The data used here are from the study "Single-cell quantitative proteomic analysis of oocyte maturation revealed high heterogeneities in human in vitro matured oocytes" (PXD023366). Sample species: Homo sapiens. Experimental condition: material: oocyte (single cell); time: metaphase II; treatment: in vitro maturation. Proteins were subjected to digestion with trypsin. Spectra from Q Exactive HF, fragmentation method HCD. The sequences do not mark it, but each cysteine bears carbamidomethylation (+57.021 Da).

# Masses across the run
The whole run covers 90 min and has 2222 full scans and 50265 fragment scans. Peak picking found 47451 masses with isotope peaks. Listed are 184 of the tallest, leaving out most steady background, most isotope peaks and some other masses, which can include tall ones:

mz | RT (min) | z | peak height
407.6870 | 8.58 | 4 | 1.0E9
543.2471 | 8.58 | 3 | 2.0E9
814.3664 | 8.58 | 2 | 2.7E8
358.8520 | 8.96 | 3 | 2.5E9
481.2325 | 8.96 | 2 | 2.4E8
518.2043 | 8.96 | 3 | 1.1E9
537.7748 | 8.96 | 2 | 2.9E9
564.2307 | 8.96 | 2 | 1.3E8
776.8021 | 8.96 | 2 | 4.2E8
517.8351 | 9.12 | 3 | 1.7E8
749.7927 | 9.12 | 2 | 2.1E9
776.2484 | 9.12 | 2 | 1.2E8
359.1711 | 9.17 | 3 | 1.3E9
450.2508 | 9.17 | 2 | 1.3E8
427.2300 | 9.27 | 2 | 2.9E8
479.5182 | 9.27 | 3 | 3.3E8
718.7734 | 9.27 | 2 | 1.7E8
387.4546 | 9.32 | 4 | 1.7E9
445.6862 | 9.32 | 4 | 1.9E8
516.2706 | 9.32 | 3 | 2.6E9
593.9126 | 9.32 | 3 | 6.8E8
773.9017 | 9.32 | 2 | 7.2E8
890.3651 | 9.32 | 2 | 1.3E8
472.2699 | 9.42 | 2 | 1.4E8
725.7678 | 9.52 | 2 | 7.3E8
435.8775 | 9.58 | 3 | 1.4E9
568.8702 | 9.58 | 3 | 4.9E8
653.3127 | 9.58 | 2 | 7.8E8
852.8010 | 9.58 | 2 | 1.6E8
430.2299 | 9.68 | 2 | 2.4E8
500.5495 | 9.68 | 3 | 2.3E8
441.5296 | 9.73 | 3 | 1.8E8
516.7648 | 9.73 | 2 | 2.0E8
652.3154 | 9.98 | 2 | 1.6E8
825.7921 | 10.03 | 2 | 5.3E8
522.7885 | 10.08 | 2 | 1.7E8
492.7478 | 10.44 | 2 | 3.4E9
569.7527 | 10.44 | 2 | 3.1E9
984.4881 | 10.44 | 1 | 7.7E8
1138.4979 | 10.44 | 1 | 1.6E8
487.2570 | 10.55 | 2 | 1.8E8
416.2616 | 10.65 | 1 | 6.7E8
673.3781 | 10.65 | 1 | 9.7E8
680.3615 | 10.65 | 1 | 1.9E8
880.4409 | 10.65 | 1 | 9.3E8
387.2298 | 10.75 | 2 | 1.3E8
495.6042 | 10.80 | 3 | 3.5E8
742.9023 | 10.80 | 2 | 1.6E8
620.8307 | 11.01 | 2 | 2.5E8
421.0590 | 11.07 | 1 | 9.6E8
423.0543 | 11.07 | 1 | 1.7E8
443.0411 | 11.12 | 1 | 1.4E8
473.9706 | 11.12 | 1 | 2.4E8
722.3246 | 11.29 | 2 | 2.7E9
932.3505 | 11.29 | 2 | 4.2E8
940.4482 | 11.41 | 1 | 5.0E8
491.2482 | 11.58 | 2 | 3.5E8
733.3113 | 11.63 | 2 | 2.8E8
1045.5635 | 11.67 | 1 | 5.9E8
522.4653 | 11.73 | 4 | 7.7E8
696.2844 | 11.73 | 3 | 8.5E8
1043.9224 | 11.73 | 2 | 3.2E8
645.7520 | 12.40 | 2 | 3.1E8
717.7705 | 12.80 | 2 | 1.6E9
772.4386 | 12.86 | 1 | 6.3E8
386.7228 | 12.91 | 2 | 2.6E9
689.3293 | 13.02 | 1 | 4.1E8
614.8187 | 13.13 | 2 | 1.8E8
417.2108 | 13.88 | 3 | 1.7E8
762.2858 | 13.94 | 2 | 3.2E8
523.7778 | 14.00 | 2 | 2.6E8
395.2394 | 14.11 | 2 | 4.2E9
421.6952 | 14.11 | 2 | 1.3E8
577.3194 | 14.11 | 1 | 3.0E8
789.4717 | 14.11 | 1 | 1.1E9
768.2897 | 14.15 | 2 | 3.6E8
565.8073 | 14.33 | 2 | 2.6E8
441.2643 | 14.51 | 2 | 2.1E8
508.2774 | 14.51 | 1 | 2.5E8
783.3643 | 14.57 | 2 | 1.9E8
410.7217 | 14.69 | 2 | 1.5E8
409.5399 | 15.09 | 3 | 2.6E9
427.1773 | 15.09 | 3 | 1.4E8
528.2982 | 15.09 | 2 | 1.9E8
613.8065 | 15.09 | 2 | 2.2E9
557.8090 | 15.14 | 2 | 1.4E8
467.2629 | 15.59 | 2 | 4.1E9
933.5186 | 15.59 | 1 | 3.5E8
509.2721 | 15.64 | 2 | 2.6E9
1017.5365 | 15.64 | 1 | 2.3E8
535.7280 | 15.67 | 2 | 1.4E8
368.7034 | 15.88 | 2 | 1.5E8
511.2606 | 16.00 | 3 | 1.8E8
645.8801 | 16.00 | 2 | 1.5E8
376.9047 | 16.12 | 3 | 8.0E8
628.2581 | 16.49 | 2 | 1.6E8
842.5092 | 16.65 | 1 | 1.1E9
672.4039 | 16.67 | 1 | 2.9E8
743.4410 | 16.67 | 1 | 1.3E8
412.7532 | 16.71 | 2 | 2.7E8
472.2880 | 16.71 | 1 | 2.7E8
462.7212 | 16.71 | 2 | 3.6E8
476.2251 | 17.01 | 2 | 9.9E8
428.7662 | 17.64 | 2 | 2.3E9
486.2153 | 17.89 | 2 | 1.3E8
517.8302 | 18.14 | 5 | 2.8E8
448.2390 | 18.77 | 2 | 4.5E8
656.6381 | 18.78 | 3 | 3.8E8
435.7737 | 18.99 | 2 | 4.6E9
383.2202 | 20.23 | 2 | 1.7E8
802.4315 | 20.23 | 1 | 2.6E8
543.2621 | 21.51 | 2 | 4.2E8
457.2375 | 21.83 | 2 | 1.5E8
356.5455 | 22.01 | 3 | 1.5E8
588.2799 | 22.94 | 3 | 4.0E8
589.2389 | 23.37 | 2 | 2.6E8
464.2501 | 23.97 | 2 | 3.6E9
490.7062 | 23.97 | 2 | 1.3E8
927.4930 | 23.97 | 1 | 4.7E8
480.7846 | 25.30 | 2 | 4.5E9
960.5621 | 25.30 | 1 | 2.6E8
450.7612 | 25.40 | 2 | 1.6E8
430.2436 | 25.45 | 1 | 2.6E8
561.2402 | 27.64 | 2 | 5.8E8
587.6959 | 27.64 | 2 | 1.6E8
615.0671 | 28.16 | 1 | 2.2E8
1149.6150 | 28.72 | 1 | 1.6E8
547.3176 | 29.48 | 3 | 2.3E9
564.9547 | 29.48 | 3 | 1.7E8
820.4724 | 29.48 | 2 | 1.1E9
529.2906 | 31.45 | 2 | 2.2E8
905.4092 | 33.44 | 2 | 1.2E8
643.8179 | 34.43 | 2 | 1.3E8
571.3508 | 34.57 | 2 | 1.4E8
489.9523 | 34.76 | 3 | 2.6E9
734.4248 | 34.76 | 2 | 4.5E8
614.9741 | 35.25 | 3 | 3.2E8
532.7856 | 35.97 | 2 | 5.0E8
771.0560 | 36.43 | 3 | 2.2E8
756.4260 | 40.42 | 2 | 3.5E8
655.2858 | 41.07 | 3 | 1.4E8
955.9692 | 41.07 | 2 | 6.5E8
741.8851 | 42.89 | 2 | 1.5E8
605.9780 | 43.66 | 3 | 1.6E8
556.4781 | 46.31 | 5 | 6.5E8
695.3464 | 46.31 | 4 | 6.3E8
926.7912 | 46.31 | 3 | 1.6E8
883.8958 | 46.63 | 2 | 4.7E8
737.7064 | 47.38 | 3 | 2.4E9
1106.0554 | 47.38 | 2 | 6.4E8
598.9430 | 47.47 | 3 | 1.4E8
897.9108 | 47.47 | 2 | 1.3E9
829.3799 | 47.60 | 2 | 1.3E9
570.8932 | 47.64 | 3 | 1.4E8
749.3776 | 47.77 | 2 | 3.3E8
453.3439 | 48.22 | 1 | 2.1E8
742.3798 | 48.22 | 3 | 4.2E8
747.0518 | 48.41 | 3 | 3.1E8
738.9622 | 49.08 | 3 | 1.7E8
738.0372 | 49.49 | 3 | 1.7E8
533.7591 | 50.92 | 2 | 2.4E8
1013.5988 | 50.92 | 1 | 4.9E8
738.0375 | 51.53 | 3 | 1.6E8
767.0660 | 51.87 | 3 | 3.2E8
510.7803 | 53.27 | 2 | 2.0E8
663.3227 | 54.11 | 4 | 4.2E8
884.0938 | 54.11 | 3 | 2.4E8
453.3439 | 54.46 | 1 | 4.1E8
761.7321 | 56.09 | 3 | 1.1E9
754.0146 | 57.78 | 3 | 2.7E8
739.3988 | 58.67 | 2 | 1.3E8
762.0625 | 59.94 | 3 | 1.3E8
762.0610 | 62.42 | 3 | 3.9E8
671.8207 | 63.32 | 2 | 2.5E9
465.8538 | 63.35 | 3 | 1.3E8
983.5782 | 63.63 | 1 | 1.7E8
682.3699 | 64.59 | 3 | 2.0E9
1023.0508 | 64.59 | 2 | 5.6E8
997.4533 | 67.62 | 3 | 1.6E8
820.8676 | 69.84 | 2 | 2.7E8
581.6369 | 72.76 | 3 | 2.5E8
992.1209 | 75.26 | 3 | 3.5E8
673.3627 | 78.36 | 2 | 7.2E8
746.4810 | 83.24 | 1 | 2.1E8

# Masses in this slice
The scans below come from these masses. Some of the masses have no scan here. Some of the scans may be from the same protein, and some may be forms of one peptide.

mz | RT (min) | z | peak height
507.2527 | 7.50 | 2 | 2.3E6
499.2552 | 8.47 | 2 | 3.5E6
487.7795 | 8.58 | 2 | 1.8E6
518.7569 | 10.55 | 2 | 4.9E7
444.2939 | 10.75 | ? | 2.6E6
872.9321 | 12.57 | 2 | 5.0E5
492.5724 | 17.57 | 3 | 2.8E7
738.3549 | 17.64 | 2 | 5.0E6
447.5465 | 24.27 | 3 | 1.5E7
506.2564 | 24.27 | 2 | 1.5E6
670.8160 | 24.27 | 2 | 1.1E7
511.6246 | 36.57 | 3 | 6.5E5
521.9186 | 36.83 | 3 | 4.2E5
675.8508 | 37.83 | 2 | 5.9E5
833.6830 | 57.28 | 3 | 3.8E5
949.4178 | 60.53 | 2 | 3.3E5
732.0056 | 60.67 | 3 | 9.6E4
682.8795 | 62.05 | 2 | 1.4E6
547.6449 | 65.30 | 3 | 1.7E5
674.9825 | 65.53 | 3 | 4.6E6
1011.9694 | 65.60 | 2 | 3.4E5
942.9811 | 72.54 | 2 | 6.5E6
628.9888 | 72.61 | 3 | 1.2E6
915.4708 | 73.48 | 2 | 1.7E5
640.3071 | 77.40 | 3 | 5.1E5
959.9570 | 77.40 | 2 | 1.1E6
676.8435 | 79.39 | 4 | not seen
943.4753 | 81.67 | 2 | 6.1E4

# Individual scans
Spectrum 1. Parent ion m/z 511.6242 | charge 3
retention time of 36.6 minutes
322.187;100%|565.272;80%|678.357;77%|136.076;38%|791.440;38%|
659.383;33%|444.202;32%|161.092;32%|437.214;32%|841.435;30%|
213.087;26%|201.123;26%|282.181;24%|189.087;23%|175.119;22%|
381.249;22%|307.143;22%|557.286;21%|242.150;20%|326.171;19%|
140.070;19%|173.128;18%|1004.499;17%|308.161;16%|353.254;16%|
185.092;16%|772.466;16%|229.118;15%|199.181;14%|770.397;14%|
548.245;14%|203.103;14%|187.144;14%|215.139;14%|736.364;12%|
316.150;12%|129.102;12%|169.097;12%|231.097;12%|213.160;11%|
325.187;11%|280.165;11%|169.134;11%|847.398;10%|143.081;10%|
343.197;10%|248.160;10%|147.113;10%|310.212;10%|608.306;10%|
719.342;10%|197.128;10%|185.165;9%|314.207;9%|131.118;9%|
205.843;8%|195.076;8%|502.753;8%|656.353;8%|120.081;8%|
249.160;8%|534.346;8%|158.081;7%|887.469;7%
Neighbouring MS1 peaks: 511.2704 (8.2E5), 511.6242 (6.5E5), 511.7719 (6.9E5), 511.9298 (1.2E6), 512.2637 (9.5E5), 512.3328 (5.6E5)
Putative IDs:
1) LQTLVLQQCSITK as its M+1 isotope (0.90)
Peak labels: 129.102 -> y1-H2O, 147.113 -> y1, 242.150 -> b2, 248.160 -> y2, 325.187 -> b3-H2O, 326.171 -> b3-NH3, 343.197 -> b3, 608.306 -> y5, 719.342 -> y6-NH3, 736.364 -> y6, 847.398 -> y7-NH3

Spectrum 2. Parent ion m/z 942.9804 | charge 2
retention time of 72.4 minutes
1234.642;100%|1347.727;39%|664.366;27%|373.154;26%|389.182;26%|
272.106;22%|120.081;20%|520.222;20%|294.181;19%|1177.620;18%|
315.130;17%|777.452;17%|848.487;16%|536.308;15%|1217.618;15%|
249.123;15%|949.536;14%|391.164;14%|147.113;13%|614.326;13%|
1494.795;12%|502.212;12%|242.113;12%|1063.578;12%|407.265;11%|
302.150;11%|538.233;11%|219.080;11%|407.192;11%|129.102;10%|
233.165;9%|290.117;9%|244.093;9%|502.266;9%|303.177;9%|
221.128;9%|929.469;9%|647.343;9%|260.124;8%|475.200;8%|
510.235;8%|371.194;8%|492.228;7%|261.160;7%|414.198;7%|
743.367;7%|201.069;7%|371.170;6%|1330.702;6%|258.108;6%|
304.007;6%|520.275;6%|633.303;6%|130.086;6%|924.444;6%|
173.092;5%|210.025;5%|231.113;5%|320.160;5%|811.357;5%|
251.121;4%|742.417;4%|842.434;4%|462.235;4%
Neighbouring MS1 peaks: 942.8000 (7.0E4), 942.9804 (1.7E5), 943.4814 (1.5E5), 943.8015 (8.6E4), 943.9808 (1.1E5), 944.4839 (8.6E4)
Putative IDs:
1) MSATFIGNNTAIQELFK (0.99)
Peak labels: 120.081 -> imm F, 129.102 -> y1-H2O, 130.086 -> y1-NH3, 147.113 -> y1, 173.092 -> internal-AT, 201.069 -> b2-H2O, 219.080 -> b2, 221.128 -> internal-TF-CO, 231.113 -> internal-TF-H2O, 233.165 -> internal-FI-CO, 242.113 -> internal-SAT-H2O, 249.123 -> internal-TF, 258.108 -> internal-QE, 260.124 -> internal-SAT, 261.160 -> internal-FI, 272.106 -> b3-H2O, 290.117 -> b3, 294.181 -> y2, 302.150 -> internal-ATF-H2O, 320.160 -> internal-ATF, 371.194 -> internal-IQE, 373.154 -> b4-H2O, 391.164 -> b4, 407.192 -> internal-SATF, 407.265 -> y3, 510.235 -> a5, 520.222 -> b5-H2O, 536.308 -> y4, 538.233 -> b5, 633.303 -> b6-H2O, 647.343 -> y5-NH3, 664.366 -> y5, 777.452 -> y6, 848.487 -> y7, 949.536 -> y8, 1063.578 -> y9, 1177.620 -> y10, 1217.618 -> y11-NH3, 1234.642 -> y11, 1330.702 -> y12-NH3, 1347.727 -> y12, 1494.795 -> y13

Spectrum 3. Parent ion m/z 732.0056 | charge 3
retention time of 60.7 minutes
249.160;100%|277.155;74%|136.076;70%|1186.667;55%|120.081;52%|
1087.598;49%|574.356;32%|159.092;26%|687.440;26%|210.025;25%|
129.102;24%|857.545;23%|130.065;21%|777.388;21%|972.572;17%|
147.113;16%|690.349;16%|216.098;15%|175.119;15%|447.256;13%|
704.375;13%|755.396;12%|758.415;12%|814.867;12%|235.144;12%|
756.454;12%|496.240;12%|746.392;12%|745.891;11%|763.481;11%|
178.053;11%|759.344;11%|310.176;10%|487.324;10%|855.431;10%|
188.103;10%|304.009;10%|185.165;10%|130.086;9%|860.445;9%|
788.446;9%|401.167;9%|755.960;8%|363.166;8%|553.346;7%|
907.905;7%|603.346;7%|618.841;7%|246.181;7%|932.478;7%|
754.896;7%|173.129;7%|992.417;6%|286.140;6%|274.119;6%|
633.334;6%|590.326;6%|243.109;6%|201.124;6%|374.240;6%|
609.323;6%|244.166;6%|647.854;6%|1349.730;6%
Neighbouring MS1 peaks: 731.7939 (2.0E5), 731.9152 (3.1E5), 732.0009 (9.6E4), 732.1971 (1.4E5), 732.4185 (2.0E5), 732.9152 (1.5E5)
Putative IDs:
1) NTFWQGDIDNFHDDVTLR as its M+1 isotope (0.35)
2) NTFWQGDIDN(deam)FHDDVTLR (0.15)
3) none of these (0.50)
Either deamidation, or the instrument picked a heavier isotope.
Peak labels (top candidate): 120.081 -> imm F, 159.092 -> imm W, 175.119 -> y1, 188.103 -> a2, 216.098 -> b2, 363.166 -> b3, 603.346 -> y5, 855.431 -> y7

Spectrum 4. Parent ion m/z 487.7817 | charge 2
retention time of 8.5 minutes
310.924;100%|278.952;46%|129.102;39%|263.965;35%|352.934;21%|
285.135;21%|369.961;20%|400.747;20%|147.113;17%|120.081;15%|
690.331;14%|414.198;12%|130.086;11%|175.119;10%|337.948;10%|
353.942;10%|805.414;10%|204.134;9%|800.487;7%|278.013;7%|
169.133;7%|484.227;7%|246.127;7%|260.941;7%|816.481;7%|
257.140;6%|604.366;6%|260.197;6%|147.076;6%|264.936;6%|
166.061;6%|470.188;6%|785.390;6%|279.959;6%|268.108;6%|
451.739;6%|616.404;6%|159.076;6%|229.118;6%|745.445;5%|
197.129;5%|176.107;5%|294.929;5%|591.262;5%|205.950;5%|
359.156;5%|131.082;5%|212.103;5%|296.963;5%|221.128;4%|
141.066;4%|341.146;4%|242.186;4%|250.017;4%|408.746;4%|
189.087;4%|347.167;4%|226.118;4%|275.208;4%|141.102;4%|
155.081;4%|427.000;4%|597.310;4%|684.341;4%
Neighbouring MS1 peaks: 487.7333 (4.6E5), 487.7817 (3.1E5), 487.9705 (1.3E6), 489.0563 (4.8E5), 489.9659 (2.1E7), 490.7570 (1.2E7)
Putative IDs:
1) SSPVESLKK (0.90)
Peak labels: 129.102 -> y1-H2O, 130.086 -> y1-NH3, 147.076 -> a2, 147.113 -> y1, 275.208 -> y2, 400.747 -> y7²⁺, 604.366 -> y5, 800.487 -> y7

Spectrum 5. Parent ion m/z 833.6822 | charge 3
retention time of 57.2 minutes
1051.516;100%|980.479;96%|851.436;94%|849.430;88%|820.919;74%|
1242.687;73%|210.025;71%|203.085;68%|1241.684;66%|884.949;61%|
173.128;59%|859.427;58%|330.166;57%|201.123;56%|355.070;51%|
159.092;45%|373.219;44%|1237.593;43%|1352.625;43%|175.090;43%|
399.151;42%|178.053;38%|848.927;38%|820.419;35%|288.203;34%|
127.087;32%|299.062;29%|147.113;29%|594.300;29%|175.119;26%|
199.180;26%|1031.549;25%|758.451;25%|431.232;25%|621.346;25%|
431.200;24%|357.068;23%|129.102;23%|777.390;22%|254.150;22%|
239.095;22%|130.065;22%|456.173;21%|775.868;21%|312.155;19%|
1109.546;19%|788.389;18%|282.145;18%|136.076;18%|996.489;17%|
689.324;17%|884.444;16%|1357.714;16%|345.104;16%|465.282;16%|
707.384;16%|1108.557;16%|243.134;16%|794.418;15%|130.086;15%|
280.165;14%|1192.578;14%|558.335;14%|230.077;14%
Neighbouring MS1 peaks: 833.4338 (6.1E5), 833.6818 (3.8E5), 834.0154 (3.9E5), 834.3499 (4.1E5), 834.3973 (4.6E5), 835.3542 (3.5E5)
Putative IDs: no confident match
Some peaks fit a peptide that may have been co-isolated: SLELSSLAGPGEDPLSADSLGKPTR (3+, m/z 833.10): 175.119 -> y1, 201.123 -> b2, 330.166 -> b3, 373.219 -> y3, 558.335 -> y5, 758.451 -> y7, 1031.549 -> y10, 1241.684 -> y12

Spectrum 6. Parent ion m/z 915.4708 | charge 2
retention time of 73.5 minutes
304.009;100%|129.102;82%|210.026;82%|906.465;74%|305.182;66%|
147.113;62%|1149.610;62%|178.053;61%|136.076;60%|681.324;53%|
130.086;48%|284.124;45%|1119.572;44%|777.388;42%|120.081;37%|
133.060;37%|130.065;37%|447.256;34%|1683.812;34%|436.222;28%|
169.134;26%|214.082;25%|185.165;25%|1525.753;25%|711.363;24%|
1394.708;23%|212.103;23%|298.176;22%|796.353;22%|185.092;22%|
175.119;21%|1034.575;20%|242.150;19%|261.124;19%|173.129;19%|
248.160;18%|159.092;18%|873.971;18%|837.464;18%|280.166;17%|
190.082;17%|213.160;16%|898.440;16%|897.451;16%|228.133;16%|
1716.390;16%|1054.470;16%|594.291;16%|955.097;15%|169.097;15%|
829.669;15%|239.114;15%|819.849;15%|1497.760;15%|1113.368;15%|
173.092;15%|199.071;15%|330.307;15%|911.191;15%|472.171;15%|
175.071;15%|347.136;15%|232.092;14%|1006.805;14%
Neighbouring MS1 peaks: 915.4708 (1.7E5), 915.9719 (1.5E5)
Putative IDs:
1) CLAN(-nh3)LRPLLDSGTMGTK (0.70)
2) none of these (0.30)
Peak labels: 129.102 -> y1-H2O, 130.086 -> y1-NH3, 147.113 -> y1, 248.160 -> y2, 305.182 -> y3, 347.136 -> internal-GTMG, 436.222 -> y4, 594.291 -> y6, 681.324 -> y7, 711.363 -> b6, 796.353 -> y8, 906.465 -> p-H2O²⁺, 1034.575 -> b9, 1119.572 -> y11, 1149.610 -> b10, 1394.708 -> b13, 1497.760 -> a14, 1525.753 -> b14, 1683.812 -> b16

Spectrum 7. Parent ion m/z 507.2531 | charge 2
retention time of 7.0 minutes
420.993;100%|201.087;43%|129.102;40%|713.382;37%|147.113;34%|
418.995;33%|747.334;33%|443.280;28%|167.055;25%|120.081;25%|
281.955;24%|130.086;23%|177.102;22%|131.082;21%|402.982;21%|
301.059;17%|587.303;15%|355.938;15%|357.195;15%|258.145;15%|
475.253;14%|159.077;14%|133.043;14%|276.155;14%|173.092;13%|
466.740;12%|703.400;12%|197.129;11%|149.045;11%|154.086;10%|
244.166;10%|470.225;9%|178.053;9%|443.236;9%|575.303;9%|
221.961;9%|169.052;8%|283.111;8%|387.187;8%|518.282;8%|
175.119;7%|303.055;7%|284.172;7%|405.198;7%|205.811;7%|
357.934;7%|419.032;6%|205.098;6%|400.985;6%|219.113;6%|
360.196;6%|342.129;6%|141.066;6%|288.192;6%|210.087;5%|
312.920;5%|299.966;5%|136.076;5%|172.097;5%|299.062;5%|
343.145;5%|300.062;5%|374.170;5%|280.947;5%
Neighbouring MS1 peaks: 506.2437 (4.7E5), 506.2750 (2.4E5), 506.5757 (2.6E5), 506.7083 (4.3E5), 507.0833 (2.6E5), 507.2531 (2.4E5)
Putative IDs:
1) M(ox)YKEEGLK (0.90)
Peak labels: 129.102 -> y1-H2O, 130.086 -> y1-NH3, 136.076 -> imm Y, 147.113 -> y1, 283.111 -> a2, 475.253 -> p-CH4SO²⁺, 575.303 -> y5, 703.400 -> y6

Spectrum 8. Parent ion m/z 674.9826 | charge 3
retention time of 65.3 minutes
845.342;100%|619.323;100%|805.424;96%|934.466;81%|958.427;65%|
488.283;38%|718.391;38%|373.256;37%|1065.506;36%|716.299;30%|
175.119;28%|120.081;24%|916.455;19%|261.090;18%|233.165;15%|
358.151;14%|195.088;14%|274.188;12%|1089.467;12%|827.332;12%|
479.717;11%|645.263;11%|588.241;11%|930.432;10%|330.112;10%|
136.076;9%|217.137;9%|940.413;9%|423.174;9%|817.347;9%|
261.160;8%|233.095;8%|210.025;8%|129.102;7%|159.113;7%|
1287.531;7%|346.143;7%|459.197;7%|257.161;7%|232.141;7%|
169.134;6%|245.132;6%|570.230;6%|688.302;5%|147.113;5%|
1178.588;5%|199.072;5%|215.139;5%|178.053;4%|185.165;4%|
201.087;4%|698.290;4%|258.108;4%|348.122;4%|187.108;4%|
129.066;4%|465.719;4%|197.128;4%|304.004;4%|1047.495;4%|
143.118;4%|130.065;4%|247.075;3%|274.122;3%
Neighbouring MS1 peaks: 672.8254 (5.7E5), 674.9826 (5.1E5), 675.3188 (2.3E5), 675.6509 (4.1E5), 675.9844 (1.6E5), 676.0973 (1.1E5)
Putative IDs:
1) GHYTEGAELMESVMDVVR (0.99)
Peak labels: 129.066 -> internal-GA, 136.076 -> imm Y, 159.113 -> internal-SV-CO, 175.119 -> y1, 187.108 -> internal-SV, 195.088 -> b2, 201.087 -> internal-AE, 217.137 -> internal-LM-CO, 233.095 -> internal-ME-CO, 245.132 -> internal-LM, 247.075 -> internal-MD, 257.161 -> y2-NH3, 258.108 -> internal-EGA, 261.090 -> internal-ME, 274.188 -> y2, 330.112 -> internal-MES-H2O, 346.143 -> internal-VMD, 348.122 -> internal-MES, 358.151 -> b3, 373.256 -> y3, 423.174 -> b8²⁺, 459.197 -> b4, 479.717 -> b9²⁺, 488.283 -> y4, 570.230 -> b5-H2O, 588.241 -> b5, 619.323 -> y5, 645.263 -> b6, 688.302 -> a7, 698.290 -> b7-H2O, 716.299 -> b7, 718.391 -> y6, 805.424 -> y7, 817.347 -> a8, 827.332 -> b8-H2O, 845.342 -> b8, 916.455 -> y8-H2O, 930.432 -> a9, 934.466 -> y8, 940.413 -> b9-H2O, 958.427 -> b9, 1047.495 -> y9-H2O, 1065.506 -> y9, 1089.467 -> b10, 1178.588 -> y10, 1287.531 -> b12-H2O

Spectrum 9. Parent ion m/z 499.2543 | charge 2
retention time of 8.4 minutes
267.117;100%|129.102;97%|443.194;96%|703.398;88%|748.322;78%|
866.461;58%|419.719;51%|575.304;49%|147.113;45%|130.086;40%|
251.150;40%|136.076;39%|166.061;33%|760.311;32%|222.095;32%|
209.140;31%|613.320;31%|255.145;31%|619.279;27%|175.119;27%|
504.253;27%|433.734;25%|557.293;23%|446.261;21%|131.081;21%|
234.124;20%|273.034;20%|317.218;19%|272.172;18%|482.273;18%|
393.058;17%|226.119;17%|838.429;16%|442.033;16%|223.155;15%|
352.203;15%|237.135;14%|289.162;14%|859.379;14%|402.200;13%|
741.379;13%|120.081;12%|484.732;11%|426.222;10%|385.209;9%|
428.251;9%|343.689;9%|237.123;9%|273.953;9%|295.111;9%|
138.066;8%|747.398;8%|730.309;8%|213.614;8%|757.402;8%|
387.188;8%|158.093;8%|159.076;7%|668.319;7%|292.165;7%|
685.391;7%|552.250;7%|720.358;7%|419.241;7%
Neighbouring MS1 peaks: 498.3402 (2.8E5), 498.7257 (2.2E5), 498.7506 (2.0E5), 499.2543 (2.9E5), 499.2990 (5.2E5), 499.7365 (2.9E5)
Relative to scan 7, the neutral mass is about 16.00 Da lighter. Shared peaks include scan 7's y1, y5 and y6.
Putative IDs:
1) MYKEEGLK (0.99)
Peak labels: 129.102 -> y1-H2O, 130.086 -> y1-NH3, 136.076 -> imm Y, 147.113 -> y1, 267.117 -> a2, 295.111 -> b2, 317.218 -> y3, 343.689 -> y6-NH3²⁺, 352.203 -> y6²⁺, 387.188 -> internal-KEE, 428.251 -> y4-H2O, 433.734 -> y7²⁺, 446.261 -> y4, 552.250 -> b4, 557.293 -> y5-H2O, 575.304 -> y5, 685.391 -> y6-H2O, 703.398 -> y6, 866.461 -> y7

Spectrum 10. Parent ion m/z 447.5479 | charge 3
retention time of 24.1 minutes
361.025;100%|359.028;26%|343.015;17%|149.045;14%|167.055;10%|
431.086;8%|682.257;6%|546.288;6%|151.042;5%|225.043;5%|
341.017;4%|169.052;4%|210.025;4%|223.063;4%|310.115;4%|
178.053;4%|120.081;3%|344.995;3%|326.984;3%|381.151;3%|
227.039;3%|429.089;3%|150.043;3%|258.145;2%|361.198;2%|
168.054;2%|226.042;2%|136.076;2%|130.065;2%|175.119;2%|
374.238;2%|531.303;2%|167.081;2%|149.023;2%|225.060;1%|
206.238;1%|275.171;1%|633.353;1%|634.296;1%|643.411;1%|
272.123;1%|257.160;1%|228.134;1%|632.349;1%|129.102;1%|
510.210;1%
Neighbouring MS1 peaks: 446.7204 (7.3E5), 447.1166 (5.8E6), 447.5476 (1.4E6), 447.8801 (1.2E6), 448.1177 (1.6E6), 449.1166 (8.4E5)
Putative IDs:
1) DGHAWDIGDVQK (0.90)
Peak labels: 129.102 -> y1-H2O, 257.160 -> y2-H2O, 258.145 -> y2-NH3, 275.171 -> y2, 310.115 -> b3, 374.238 -> y3, 381.151 -> b4, 546.288 -> y5, 682.257 -> b6

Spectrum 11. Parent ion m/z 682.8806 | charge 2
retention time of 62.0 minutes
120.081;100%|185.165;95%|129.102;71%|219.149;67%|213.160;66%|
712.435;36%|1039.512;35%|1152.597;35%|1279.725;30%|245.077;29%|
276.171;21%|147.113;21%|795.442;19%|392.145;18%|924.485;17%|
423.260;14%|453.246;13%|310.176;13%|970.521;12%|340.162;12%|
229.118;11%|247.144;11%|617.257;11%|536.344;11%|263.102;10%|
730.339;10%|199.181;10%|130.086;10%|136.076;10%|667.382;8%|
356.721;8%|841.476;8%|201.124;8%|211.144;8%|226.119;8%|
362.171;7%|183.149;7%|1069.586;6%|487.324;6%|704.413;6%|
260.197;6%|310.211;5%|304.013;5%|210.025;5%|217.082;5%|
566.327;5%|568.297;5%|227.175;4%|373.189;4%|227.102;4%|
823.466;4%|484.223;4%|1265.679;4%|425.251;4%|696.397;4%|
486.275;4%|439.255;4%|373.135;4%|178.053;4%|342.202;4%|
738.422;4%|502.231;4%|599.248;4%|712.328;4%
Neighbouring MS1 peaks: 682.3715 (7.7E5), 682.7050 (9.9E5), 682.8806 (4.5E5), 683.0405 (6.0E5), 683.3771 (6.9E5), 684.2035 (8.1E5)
Putative IDs:
1) VLLDEGAMLLYK (0.99)
Peak labels: 129.102 -> y1-H2O, 130.086 -> y1-NH3, 136.076 -> imm Y, 147.113 -> y1, 185.165 -> a2, 213.160 -> b2, 310.176 -> y2, 342.202 -> internal-LLD, 373.135 -> internal-DEGA, 373.189 -> internal-GAML, 423.260 -> y3, 536.344 -> y4, 667.382 -> y5, 738.422 -> y6, 795.442 -> y7, 924.485 -> y8, 1039.512 -> y9, 1152.597 -> y10, 1265.679 -> y11

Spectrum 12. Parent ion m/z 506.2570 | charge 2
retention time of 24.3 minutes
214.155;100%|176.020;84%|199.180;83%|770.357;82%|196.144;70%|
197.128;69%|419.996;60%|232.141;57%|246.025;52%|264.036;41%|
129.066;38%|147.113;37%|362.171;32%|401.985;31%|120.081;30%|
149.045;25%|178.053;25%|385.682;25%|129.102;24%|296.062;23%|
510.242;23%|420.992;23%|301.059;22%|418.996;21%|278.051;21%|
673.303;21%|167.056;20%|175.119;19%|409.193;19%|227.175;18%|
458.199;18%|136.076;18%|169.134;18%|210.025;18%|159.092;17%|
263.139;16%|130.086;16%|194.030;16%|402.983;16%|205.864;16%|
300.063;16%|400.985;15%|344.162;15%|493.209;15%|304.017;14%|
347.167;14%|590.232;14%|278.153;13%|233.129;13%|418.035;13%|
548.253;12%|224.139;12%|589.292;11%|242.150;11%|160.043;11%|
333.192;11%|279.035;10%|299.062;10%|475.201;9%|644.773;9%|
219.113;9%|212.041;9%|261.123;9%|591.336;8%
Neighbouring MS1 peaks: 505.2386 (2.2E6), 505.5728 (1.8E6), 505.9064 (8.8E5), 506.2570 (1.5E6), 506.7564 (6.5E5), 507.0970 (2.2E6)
Putative IDs:
1) QIPYTMMK (0.99)
Peak labels: 129.102 -> y1-H2O, 130.086 -> y1-NH3, 136.076 -> imm Y, 147.113 -> y1, 214.155 -> a2, 224.139 -> b2-H2O, 242.150 -> b2, 261.123 -> y2-NH3, 278.153 -> y2, 344.162 -> internal-PYT-H2O, 362.171 -> internal-PYT, 385.682 -> y6²⁺, 409.193 -> y3, 493.209 -> internal-PYTM, 510.242 -> y4, 673.303 -> y5, 770.357 -> y6

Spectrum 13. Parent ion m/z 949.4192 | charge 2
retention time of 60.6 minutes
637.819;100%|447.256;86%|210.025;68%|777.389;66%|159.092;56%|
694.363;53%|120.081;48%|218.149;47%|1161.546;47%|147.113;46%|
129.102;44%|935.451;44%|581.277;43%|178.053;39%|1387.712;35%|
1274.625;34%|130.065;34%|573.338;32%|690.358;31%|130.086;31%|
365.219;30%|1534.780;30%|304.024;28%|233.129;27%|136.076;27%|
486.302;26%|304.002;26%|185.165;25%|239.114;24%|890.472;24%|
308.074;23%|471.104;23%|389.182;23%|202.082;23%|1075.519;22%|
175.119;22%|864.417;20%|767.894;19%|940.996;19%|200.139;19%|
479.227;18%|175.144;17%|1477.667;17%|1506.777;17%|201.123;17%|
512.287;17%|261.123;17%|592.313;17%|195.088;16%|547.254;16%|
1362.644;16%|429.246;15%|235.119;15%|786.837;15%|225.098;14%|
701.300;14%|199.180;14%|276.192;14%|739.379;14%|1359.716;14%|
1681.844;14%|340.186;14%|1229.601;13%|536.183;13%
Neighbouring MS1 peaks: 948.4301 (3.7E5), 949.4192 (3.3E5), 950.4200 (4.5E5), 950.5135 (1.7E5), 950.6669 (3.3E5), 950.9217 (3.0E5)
Putative IDs:
1) CM(ox)LDWTDCNLSPTLR (0.90)
Peak labels: 159.092 -> imm W, 175.119 -> y1, 308.074 -> b2, 486.302 -> y4, 536.183 -> b4, 573.338 -> y5, 1075.519 -> y9, 1362.644 -> y11, 1477.667 -> y12

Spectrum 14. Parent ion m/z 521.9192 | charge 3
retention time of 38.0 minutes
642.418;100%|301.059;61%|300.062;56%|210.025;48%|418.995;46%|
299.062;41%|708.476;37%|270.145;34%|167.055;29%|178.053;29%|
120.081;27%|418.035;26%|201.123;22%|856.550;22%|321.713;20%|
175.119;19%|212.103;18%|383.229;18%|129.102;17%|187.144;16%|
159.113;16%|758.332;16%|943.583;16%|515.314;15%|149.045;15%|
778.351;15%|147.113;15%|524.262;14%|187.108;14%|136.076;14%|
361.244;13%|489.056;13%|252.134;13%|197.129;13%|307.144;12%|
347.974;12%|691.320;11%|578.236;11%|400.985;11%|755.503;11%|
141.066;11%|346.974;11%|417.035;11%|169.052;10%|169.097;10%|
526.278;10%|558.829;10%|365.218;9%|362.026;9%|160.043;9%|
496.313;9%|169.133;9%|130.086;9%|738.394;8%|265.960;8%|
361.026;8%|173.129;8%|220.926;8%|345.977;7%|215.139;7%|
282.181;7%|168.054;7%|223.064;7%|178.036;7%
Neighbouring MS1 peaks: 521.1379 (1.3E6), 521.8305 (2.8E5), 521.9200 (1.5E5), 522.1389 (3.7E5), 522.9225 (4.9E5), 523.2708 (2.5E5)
Putative IDs:
1) HFLQM(ox)LSLENCR (0.90)
Peak labels: 120.081 -> imm F, 175.119 -> y1, 526.278 -> b4, 578.236 -> y4, 691.320 -> y5, 778.351 -> y6
Another precursor seems to contribute: VSTLPAITLK (2+, m/z 521.83): 147.113 -> y1, 187.108 -> b2, 361.244 -> y3, 642.418 -> y6, 755.503 -> y7, 856.550 -> y8, 943.583 -> y9

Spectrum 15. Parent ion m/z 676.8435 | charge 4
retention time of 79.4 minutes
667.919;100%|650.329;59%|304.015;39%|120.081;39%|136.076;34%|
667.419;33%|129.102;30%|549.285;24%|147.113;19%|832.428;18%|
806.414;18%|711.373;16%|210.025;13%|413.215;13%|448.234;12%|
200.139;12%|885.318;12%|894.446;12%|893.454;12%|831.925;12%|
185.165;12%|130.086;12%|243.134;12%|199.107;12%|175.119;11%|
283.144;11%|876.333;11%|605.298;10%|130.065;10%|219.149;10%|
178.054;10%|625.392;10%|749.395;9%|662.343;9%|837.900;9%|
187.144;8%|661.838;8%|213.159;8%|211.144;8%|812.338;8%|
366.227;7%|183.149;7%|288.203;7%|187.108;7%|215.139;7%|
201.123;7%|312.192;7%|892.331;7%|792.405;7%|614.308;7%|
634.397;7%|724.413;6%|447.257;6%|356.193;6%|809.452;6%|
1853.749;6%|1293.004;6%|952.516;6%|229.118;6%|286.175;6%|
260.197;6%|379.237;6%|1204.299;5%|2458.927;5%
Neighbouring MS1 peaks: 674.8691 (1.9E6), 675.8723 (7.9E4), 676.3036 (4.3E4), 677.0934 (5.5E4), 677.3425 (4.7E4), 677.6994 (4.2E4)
Putative IDs:
1) LPTPTYGDLNHLVSATMSGVTTCLR (0.99)
Peak labels: 136.076 -> imm Y, 175.119 -> y1, 183.149 -> a2, 211.144 -> b2, 288.203 -> y2, 312.192 -> b3, 448.234 -> y3, 549.285 -> y4, 605.298 -> b11²⁺, 650.329 -> y5, 661.838 -> b12²⁺, 662.343 -> b12²⁺ 13C, 711.373 -> b13²⁺, 749.395 -> y6, 806.414 -> y7, 831.925 -> b16-H2O²⁺, 832.428 -> b16-NH3²⁺, 893.454 -> y8

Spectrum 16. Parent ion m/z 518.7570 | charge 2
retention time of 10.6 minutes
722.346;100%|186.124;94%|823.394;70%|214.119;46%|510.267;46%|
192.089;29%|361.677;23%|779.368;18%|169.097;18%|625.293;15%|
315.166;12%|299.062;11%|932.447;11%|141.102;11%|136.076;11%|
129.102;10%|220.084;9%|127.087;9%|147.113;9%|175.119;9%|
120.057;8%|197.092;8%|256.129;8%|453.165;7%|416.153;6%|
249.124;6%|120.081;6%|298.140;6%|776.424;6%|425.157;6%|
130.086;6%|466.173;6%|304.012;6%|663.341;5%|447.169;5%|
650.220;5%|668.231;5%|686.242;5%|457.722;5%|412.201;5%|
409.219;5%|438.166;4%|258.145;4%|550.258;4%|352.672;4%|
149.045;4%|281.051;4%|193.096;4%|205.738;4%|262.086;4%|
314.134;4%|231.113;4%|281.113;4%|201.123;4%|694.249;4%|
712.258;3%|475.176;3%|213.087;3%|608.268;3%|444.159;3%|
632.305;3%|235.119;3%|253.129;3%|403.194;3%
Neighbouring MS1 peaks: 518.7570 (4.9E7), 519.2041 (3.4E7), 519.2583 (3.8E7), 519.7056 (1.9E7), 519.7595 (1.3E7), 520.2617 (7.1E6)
Putative IDs:
1) NVTPDTAYR (0.99)
Peak labels: 136.076 -> imm Y, 175.119 -> y1, 186.124 -> a2, 197.092 -> b2-NH3, 201.123 -> internal-VT, 213.087 -> internal-PD, 214.119 -> b2, 298.140 -> b3-NH3, 314.134 -> internal-TPD, 315.166 -> b3, 352.672 -> y6-H2O²⁺, 361.677 -> y6²⁺, 403.194 -> y7-H2O²⁺, 409.219 -> y3, 412.201 -> y7²⁺, 510.267 -> y4, 608.268 -> y5-NH3, 625.293 -> y5, 722.346 -> y6, 823.394 -> y7

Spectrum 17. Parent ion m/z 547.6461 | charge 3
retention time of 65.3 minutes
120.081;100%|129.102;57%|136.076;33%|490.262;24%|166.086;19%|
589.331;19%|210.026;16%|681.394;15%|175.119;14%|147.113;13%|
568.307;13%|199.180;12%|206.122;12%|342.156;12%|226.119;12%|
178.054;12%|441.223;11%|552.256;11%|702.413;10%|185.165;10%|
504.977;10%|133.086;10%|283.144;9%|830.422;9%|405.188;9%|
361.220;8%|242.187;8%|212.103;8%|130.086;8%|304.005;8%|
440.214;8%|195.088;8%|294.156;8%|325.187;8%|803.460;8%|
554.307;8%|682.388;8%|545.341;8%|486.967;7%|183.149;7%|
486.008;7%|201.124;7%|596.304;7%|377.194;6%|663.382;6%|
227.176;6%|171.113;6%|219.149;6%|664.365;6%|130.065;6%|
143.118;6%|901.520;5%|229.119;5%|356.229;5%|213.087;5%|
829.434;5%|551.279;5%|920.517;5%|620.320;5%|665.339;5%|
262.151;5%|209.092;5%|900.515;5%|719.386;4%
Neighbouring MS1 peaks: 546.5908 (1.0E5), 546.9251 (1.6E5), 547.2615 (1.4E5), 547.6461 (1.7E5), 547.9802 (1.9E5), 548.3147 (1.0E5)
Putative IDs:
1) LKNPDLIQVGHFLF (0.99)
Peak labels: 120.081 -> imm F, 166.086 -> y1, 242.187 -> b2, 294.156 -> internal-VGH, 342.156 -> internal-GHF, 356.229 -> b3, 440.214 -> internal-NPDL, 441.223 -> internal-VGHF, 551.279 -> b5-NH3, 568.307 -> b5, 620.320 -> y5, 663.382 -> b6-H2O, 664.365 -> b6-NH3, 681.394 -> b6, 719.386 -> y6, 830.422 -> y7-NH3

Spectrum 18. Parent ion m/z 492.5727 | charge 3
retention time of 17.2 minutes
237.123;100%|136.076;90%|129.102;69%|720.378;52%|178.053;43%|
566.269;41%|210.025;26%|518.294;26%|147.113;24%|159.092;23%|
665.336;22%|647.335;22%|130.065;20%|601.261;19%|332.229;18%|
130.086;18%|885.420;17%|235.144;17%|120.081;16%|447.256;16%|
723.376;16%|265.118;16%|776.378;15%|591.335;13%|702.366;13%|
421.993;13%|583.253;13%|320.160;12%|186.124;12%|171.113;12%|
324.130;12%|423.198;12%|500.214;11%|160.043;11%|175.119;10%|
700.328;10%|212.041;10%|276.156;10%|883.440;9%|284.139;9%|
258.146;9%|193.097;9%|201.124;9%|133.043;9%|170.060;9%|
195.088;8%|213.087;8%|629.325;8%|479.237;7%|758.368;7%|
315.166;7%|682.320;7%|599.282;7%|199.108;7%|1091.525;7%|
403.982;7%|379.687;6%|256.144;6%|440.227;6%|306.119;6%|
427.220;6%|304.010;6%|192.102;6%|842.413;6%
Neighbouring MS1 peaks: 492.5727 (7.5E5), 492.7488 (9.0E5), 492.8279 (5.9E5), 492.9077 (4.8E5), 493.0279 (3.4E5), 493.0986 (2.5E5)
Putative IDs:
1) TPWSEVEEADGKK (0.99)
Peak labels: 129.102 -> y1-H2O, 130.086 -> y1-NH3, 147.113 -> y1, 159.092 -> imm W, 171.113 -> a2, 199.108 -> b2, 315.166 -> y6-H2O²⁺, 332.229 -> y3, 379.687 -> y7-H2O²⁺, 447.256 -> y4, 500.214 -> internal-PWSE, 518.294 -> y5, 583.253 -> b5-H2O, 599.282 -> internal-PWSEV, 601.261 -> b5, 629.325 -> y6-H2O, 647.335 -> y6, 682.320 -> b6-H2O, 700.328 -> b6, 758.368 -> y7-H2O, 776.378 -> y7, 1091.525 -> y10

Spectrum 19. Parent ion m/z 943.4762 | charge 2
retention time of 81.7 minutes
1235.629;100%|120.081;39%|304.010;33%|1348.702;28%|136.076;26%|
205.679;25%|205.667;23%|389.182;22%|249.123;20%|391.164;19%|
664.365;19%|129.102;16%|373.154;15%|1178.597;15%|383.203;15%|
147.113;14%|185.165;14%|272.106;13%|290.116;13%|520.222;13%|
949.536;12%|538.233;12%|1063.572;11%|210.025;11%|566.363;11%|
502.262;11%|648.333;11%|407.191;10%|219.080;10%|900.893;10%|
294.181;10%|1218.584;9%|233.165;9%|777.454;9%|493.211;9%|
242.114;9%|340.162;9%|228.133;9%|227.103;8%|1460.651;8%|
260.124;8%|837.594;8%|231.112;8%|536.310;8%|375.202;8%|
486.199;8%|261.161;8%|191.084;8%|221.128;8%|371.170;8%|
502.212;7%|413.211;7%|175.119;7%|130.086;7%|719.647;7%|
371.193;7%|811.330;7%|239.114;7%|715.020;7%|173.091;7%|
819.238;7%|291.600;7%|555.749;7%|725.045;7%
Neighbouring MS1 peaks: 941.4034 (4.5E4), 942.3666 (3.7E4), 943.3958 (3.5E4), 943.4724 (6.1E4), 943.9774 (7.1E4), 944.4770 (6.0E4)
Against scan 2, the neutral mass is about 0.99 Da heavier. Recurring here: that scan's b5, y1, y2, y4, y5, y6, y8 and y9. Shifted by that mass: that scan's y10 to 1178.597, y11 to 1235.629, y12 to 1348.702.
Putative IDs:
1) MSATFIGN(deam)NTAIQELFK (0.70)
2) MSATFIGNN(deam)TAIQELFK (0.30)
Localization is not certain.
Peak labels (top candidate): 120.081 -> imm F, 129.102 -> y1-H2O, 130.086 -> y1-NH3, 147.113 -> y1, 173.091 -> internal-AT, 191.084 -> a2, 219.080 -> b2, 221.128 -> internal-TF-CO, 231.112 -> internal-TF-H2O, 233.165 -> internal-FI-CO, 242.114 -> internal-SAT-H2O, 249.123 -> internal-TF, 260.124 -> internal-SAT, 261.161 -> internal-FI, 272.106 -> b3-H2O, 290.116 -> b3, 294.181 -> y2, 371.193 -> internal-IQE, 373.154 -> b4-H2O, 391.164 -> b4, 407.191 -> internal-SATF, 520.222 -> b5-H2O, 536.310 -> y4, 538.233 -> b5, 664.365 -> y5, 777.454 -> y6, 949.536 -> y8, 1063.572 -> y9, 1178.597 -> y10, 1235.629 -> y11, 1348.702 -> y12

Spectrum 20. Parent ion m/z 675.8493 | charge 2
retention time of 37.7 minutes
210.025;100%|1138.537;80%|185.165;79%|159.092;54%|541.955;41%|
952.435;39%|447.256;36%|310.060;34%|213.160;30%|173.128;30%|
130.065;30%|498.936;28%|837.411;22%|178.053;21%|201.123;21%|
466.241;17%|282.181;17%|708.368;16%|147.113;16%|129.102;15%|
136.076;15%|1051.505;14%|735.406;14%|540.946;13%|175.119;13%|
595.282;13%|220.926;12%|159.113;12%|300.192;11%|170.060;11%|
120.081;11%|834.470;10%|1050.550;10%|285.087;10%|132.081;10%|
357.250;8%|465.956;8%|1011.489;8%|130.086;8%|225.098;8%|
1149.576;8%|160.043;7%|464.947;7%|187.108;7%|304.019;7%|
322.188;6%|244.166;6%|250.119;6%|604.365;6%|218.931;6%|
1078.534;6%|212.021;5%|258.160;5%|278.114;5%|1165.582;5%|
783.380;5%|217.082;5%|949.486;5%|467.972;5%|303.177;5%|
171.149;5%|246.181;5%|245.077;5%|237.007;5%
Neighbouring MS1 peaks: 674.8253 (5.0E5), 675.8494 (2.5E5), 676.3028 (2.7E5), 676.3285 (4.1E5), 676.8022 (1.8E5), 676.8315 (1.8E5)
Putative IDs:
1) VISVDELEYRQ (0.99)
Peak labels: 136.076 -> imm Y, 185.165 -> a2, 213.160 -> b2, 282.181 -> b3-H2O, 300.192 -> b3, 303.177 -> y2, 466.241 -> y3, 595.282 -> y4, 708.368 -> y5, 837.411 -> y6, 952.435 -> y7, 1051.505 -> y8, 1138.537 -> y9

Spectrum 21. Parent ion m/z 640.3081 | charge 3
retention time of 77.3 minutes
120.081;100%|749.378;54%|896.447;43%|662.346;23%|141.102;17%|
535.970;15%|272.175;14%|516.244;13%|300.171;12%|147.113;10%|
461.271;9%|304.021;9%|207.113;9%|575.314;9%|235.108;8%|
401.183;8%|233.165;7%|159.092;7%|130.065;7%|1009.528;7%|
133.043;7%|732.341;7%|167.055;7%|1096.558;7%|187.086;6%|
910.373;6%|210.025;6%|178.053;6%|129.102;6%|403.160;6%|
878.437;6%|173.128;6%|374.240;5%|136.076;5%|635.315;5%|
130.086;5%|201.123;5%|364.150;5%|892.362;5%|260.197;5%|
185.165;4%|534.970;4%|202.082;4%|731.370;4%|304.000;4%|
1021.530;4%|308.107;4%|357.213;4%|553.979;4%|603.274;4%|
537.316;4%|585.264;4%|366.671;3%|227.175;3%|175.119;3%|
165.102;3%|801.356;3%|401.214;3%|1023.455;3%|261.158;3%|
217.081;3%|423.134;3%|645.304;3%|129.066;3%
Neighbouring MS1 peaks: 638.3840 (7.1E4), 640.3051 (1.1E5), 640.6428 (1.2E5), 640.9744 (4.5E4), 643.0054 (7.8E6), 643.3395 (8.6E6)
Putative IDs:
1) LWTDFCSLFSSNSNLK (0.99)
Peak labels: 120.081 -> imm F, 129.102 -> y1-H2O, 130.086 -> y1-NH3, 133.043 -> imm C(cam), 147.113 -> y1, 159.092 -> imm W, 173.128 -> internal-SL-CO, 201.123 -> internal-SL, 202.082 -> internal-SN, 207.113 -> internal-FS-CO, 217.081 -> internal-TD, 233.165 -> internal-LF-CO, 235.108 -> internal-FS, 260.197 -> y2, 261.158 -> internal-LF, 272.175 -> a2, 300.171 -> b2, 308.107 -> internal-FC, 357.213 -> y3-NH3, 364.150 -> internal-TDF, 374.240 -> y3, 401.214 -> b3, 403.160 -> internal-WTD, 423.134 -> internal-DFC, 461.271 -> y4, 516.244 -> b4, 575.314 -> y5, 645.304 -> b5-H2O, 662.346 -> y6, 731.370 -> y7-H2O, 749.378 -> y7, 878.437 -> y8-H2O, 892.362 -> b7-H2O, 896.447 -> y8, 910.373 -> b7, 1009.528 -> y9, 1023.455 -> b8, 1096.558 -> y10

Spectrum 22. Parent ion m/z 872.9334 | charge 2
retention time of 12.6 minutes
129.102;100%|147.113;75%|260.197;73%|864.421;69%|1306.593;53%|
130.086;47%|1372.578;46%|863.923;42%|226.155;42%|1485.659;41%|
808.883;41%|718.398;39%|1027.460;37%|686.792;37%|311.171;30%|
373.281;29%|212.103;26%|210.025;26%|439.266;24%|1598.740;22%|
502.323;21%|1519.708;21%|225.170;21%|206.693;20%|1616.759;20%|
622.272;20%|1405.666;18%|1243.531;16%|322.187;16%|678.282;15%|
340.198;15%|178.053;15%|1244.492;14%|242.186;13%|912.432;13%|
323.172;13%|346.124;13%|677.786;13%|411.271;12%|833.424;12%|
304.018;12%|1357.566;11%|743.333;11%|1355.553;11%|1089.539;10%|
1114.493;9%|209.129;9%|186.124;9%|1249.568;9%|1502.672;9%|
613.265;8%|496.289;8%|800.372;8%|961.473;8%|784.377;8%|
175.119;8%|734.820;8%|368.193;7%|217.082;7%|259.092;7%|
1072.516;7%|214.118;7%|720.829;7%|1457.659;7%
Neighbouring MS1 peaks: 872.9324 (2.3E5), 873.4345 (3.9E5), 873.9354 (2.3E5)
Putative IDs:
1) KPNVGCQQDSEELLK (0.99)
Peak labels: 129.102 -> y1-H2O, 130.086 -> y1-NH3, 147.113 -> y1, 186.124 -> internal-NV-CO, 209.129 -> b2-NH3, 212.103 -> internal-PN, 214.118 -> internal-NV, 217.082 -> internal-SE, 226.155 -> b2, 242.186 -> y2-H2O, 259.092 -> internal-EE, 260.197 -> y2, 311.171 -> internal-PNV, 322.187 -> b3-H2O, 323.172 -> b3-NH3, 340.198 -> b3, 346.124 -> internal-SEE, 368.193 -> internal-PNVG, 373.281 -> y3, 411.271 -> a4, 439.266 -> b4, 496.289 -> b5, 502.323 -> y4, 613.265 -> b11-H2O²⁺, 622.272 -> b11²⁺, 677.786 -> b12-H2O²⁺, 678.282 -> b12-NH3²⁺, 686.792 -> b12²⁺, 718.398 -> y6, 734.820 -> b13-NH3²⁺, 743.333 -> b13²⁺, 784.377 -> b7, 800.372 -> y14-NH3²⁺, 808.883 -> y14²⁺, 833.424 -> y7, 863.923 -> p-H2O²⁺, 864.421 -> p-NH3²⁺, 912.432 -> b8, 1027.460 -> b9, 1072.516 -> y9-NH3, 1089.539 -> y9, 1114.493 -> b10, 1243.531 -> b11, 1249.568 -> y10, 1306.593 -> y11, 1355.553 -> b12-NH3, 1372.578 -> b12, 1405.666 -> y12, 1457.659 -> a13, 1485.659 -> b13, 1502.672 -> y13-NH3, 1519.708 -> y13, 1598.740 -> b14, 1616.759 -> y14

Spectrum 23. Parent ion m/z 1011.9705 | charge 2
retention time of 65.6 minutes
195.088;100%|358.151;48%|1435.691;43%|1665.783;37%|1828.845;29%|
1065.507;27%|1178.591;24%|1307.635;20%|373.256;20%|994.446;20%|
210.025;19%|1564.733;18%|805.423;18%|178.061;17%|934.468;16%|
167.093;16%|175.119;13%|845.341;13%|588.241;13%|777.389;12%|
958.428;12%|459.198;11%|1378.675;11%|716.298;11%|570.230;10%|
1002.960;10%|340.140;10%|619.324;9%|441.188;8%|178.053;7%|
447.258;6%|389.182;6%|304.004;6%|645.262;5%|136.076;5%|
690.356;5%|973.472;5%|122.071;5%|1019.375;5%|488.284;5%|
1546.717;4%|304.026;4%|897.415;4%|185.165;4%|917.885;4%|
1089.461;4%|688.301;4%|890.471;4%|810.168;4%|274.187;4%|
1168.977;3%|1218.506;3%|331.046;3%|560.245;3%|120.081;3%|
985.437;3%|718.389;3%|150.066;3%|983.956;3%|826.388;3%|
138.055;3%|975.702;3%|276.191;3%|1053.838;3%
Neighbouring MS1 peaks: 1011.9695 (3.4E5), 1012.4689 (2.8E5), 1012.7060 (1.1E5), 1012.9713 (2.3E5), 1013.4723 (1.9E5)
Same neutral mass as scan 8, at another charge and at about the same time. Shared peaks include that scan's y3, y4, y5, y6, y7, y8, y9 and y10.
Putative IDs:
1) GHYTEGAELMESVMDVVR (0.99)
Peak labels: 136.076 -> imm Y, 167.093 -> a2, 175.119 -> y1, 195.088 -> b2, 274.187 -> y2, 340.140 -> b3-H2O, 358.151 -> b3, 373.256 -> y3, 441.188 -> b4-H2O, 459.198 -> b4, 488.284 -> y4, 560.245 -> a5, 570.230 -> b5-H2O, 588.241 -> b5, 619.324 -> y5, 645.262 -> b6, 688.301 -> a7, 716.298 -> b7, 718.389 -> y6, 805.423 -> y7, 845.341 -> b8, 934.468 -> y8, 958.428 -> b9, 1002.960 -> p-H2O²⁺, 1065.507 -> y9, 1089.461 -> b10, 1178.591 -> y10, 1218.506 -> b11, 1307.635 -> y11, 1378.675 -> y12, 1435.691 -> y13, 1546.717 -> y14-H2O, 1564.733 -> y14, 1665.783 -> y15, 1828.845 -> y16

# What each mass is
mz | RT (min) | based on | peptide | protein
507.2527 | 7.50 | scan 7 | M(ox)YKEEGLK | SLC25A3
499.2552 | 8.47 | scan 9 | MYKEEGLK | SLC25A3
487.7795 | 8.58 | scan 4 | SSPVESLKK | EIF4ENIF1
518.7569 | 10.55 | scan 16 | NVTPDTAYR | NLRP7
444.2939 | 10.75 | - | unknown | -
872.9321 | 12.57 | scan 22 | KPNVGCQQDSEELLK | UBA6
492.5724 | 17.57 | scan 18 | TPWSEVEEADGKK | NLRP7
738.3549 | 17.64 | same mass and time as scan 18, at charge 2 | TPWSEVEEADGKK | NLRP7
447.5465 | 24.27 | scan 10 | DGHAWDIGDVQK | NLRP7
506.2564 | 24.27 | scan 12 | QIPYTMMK | SLC25A3
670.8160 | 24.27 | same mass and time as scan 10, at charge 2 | DGHAWDIGDVQK | NLRP7
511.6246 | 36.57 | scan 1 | LQTLVLQQCSITK as its M+1 isotope | NLRP7
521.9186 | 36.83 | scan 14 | HFLQM(ox)LSLENCR | NLRP7
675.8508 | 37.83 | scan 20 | VISVDELEYRQ | EIF4ENIF1
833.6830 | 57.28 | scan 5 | unknown | -
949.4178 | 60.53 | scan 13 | CM(ox)LDWTDCNLSPTLR | NLRP7
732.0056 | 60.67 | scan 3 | NTFWQGDIDNFHDDVTLR as its M+1 isotope (only a guess) | NLRP7, if the peptide is right
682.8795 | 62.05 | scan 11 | VLLDEGAMLLYK | NLRP7
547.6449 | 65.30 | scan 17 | LKNPDLIQVGHFLF | NLRP7
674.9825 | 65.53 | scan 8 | GHYTEGAELMESVMDVVR | TUBB8
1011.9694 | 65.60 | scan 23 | GHYTEGAELMESVMDVVR | TUBB8
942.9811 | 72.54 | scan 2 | MSATFIGNNTAIQELFK | TUBB8
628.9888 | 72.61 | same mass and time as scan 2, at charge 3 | MSATFIGNNTAIQELFK | TUBB8
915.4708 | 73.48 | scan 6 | CLAN(-nh3)LRPLLDSGTMGTK (uncertain) | UBA6, if the peptide is right
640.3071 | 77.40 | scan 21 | LWTDFCSLFSSNSNLK | NLRP7
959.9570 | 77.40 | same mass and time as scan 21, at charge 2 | LWTDFCSLFSSNSNLK | NLRP7
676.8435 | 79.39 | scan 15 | LPTPTYGDLNHLVSATMSGVTTCLR | TUBB8 (or a close relative)
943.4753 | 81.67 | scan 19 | MSATFIGN(deam)NTAIQELFK (site uncertain) | TUBB8

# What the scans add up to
- Scans 1, 10, 11, 13, 14, 16, 17, 18 and 21: 9 peptides of NACHT, LRR and PYD domains-containing protein 7 (NLRP7, Q8WX94). These scans cover residues 41-53, 191-205, 491-502, 510-523, 663-678, 713-721, 800-811, 818-829 and 877-889 of its 980 residues. Scan 3 may belong here too.
- Scans 2, 8, 15, 19 and 23: 3 peptides of Tubulin beta-8 chain (TUBB8, Q3ZCM7). These scans cover residues 104-121, 217-241 and 363-379 of its 444 residues. 1 of the peptides could also come from a close relative.
- Scans 4 and 20: 2 peptides of Eukaryotic translation initiation factor 4E transporter (EIF4ENIF1, Q9NRA8). These scans cover residues 77-85 and 975-985 of its 985 residues.
- Scans 7, 9 and 12: 2 peptides of Solute carrier family 25 member 3 (SLC25A3, Q00325). These scans cover residues 207-214 and 227-234 of its 362 residues.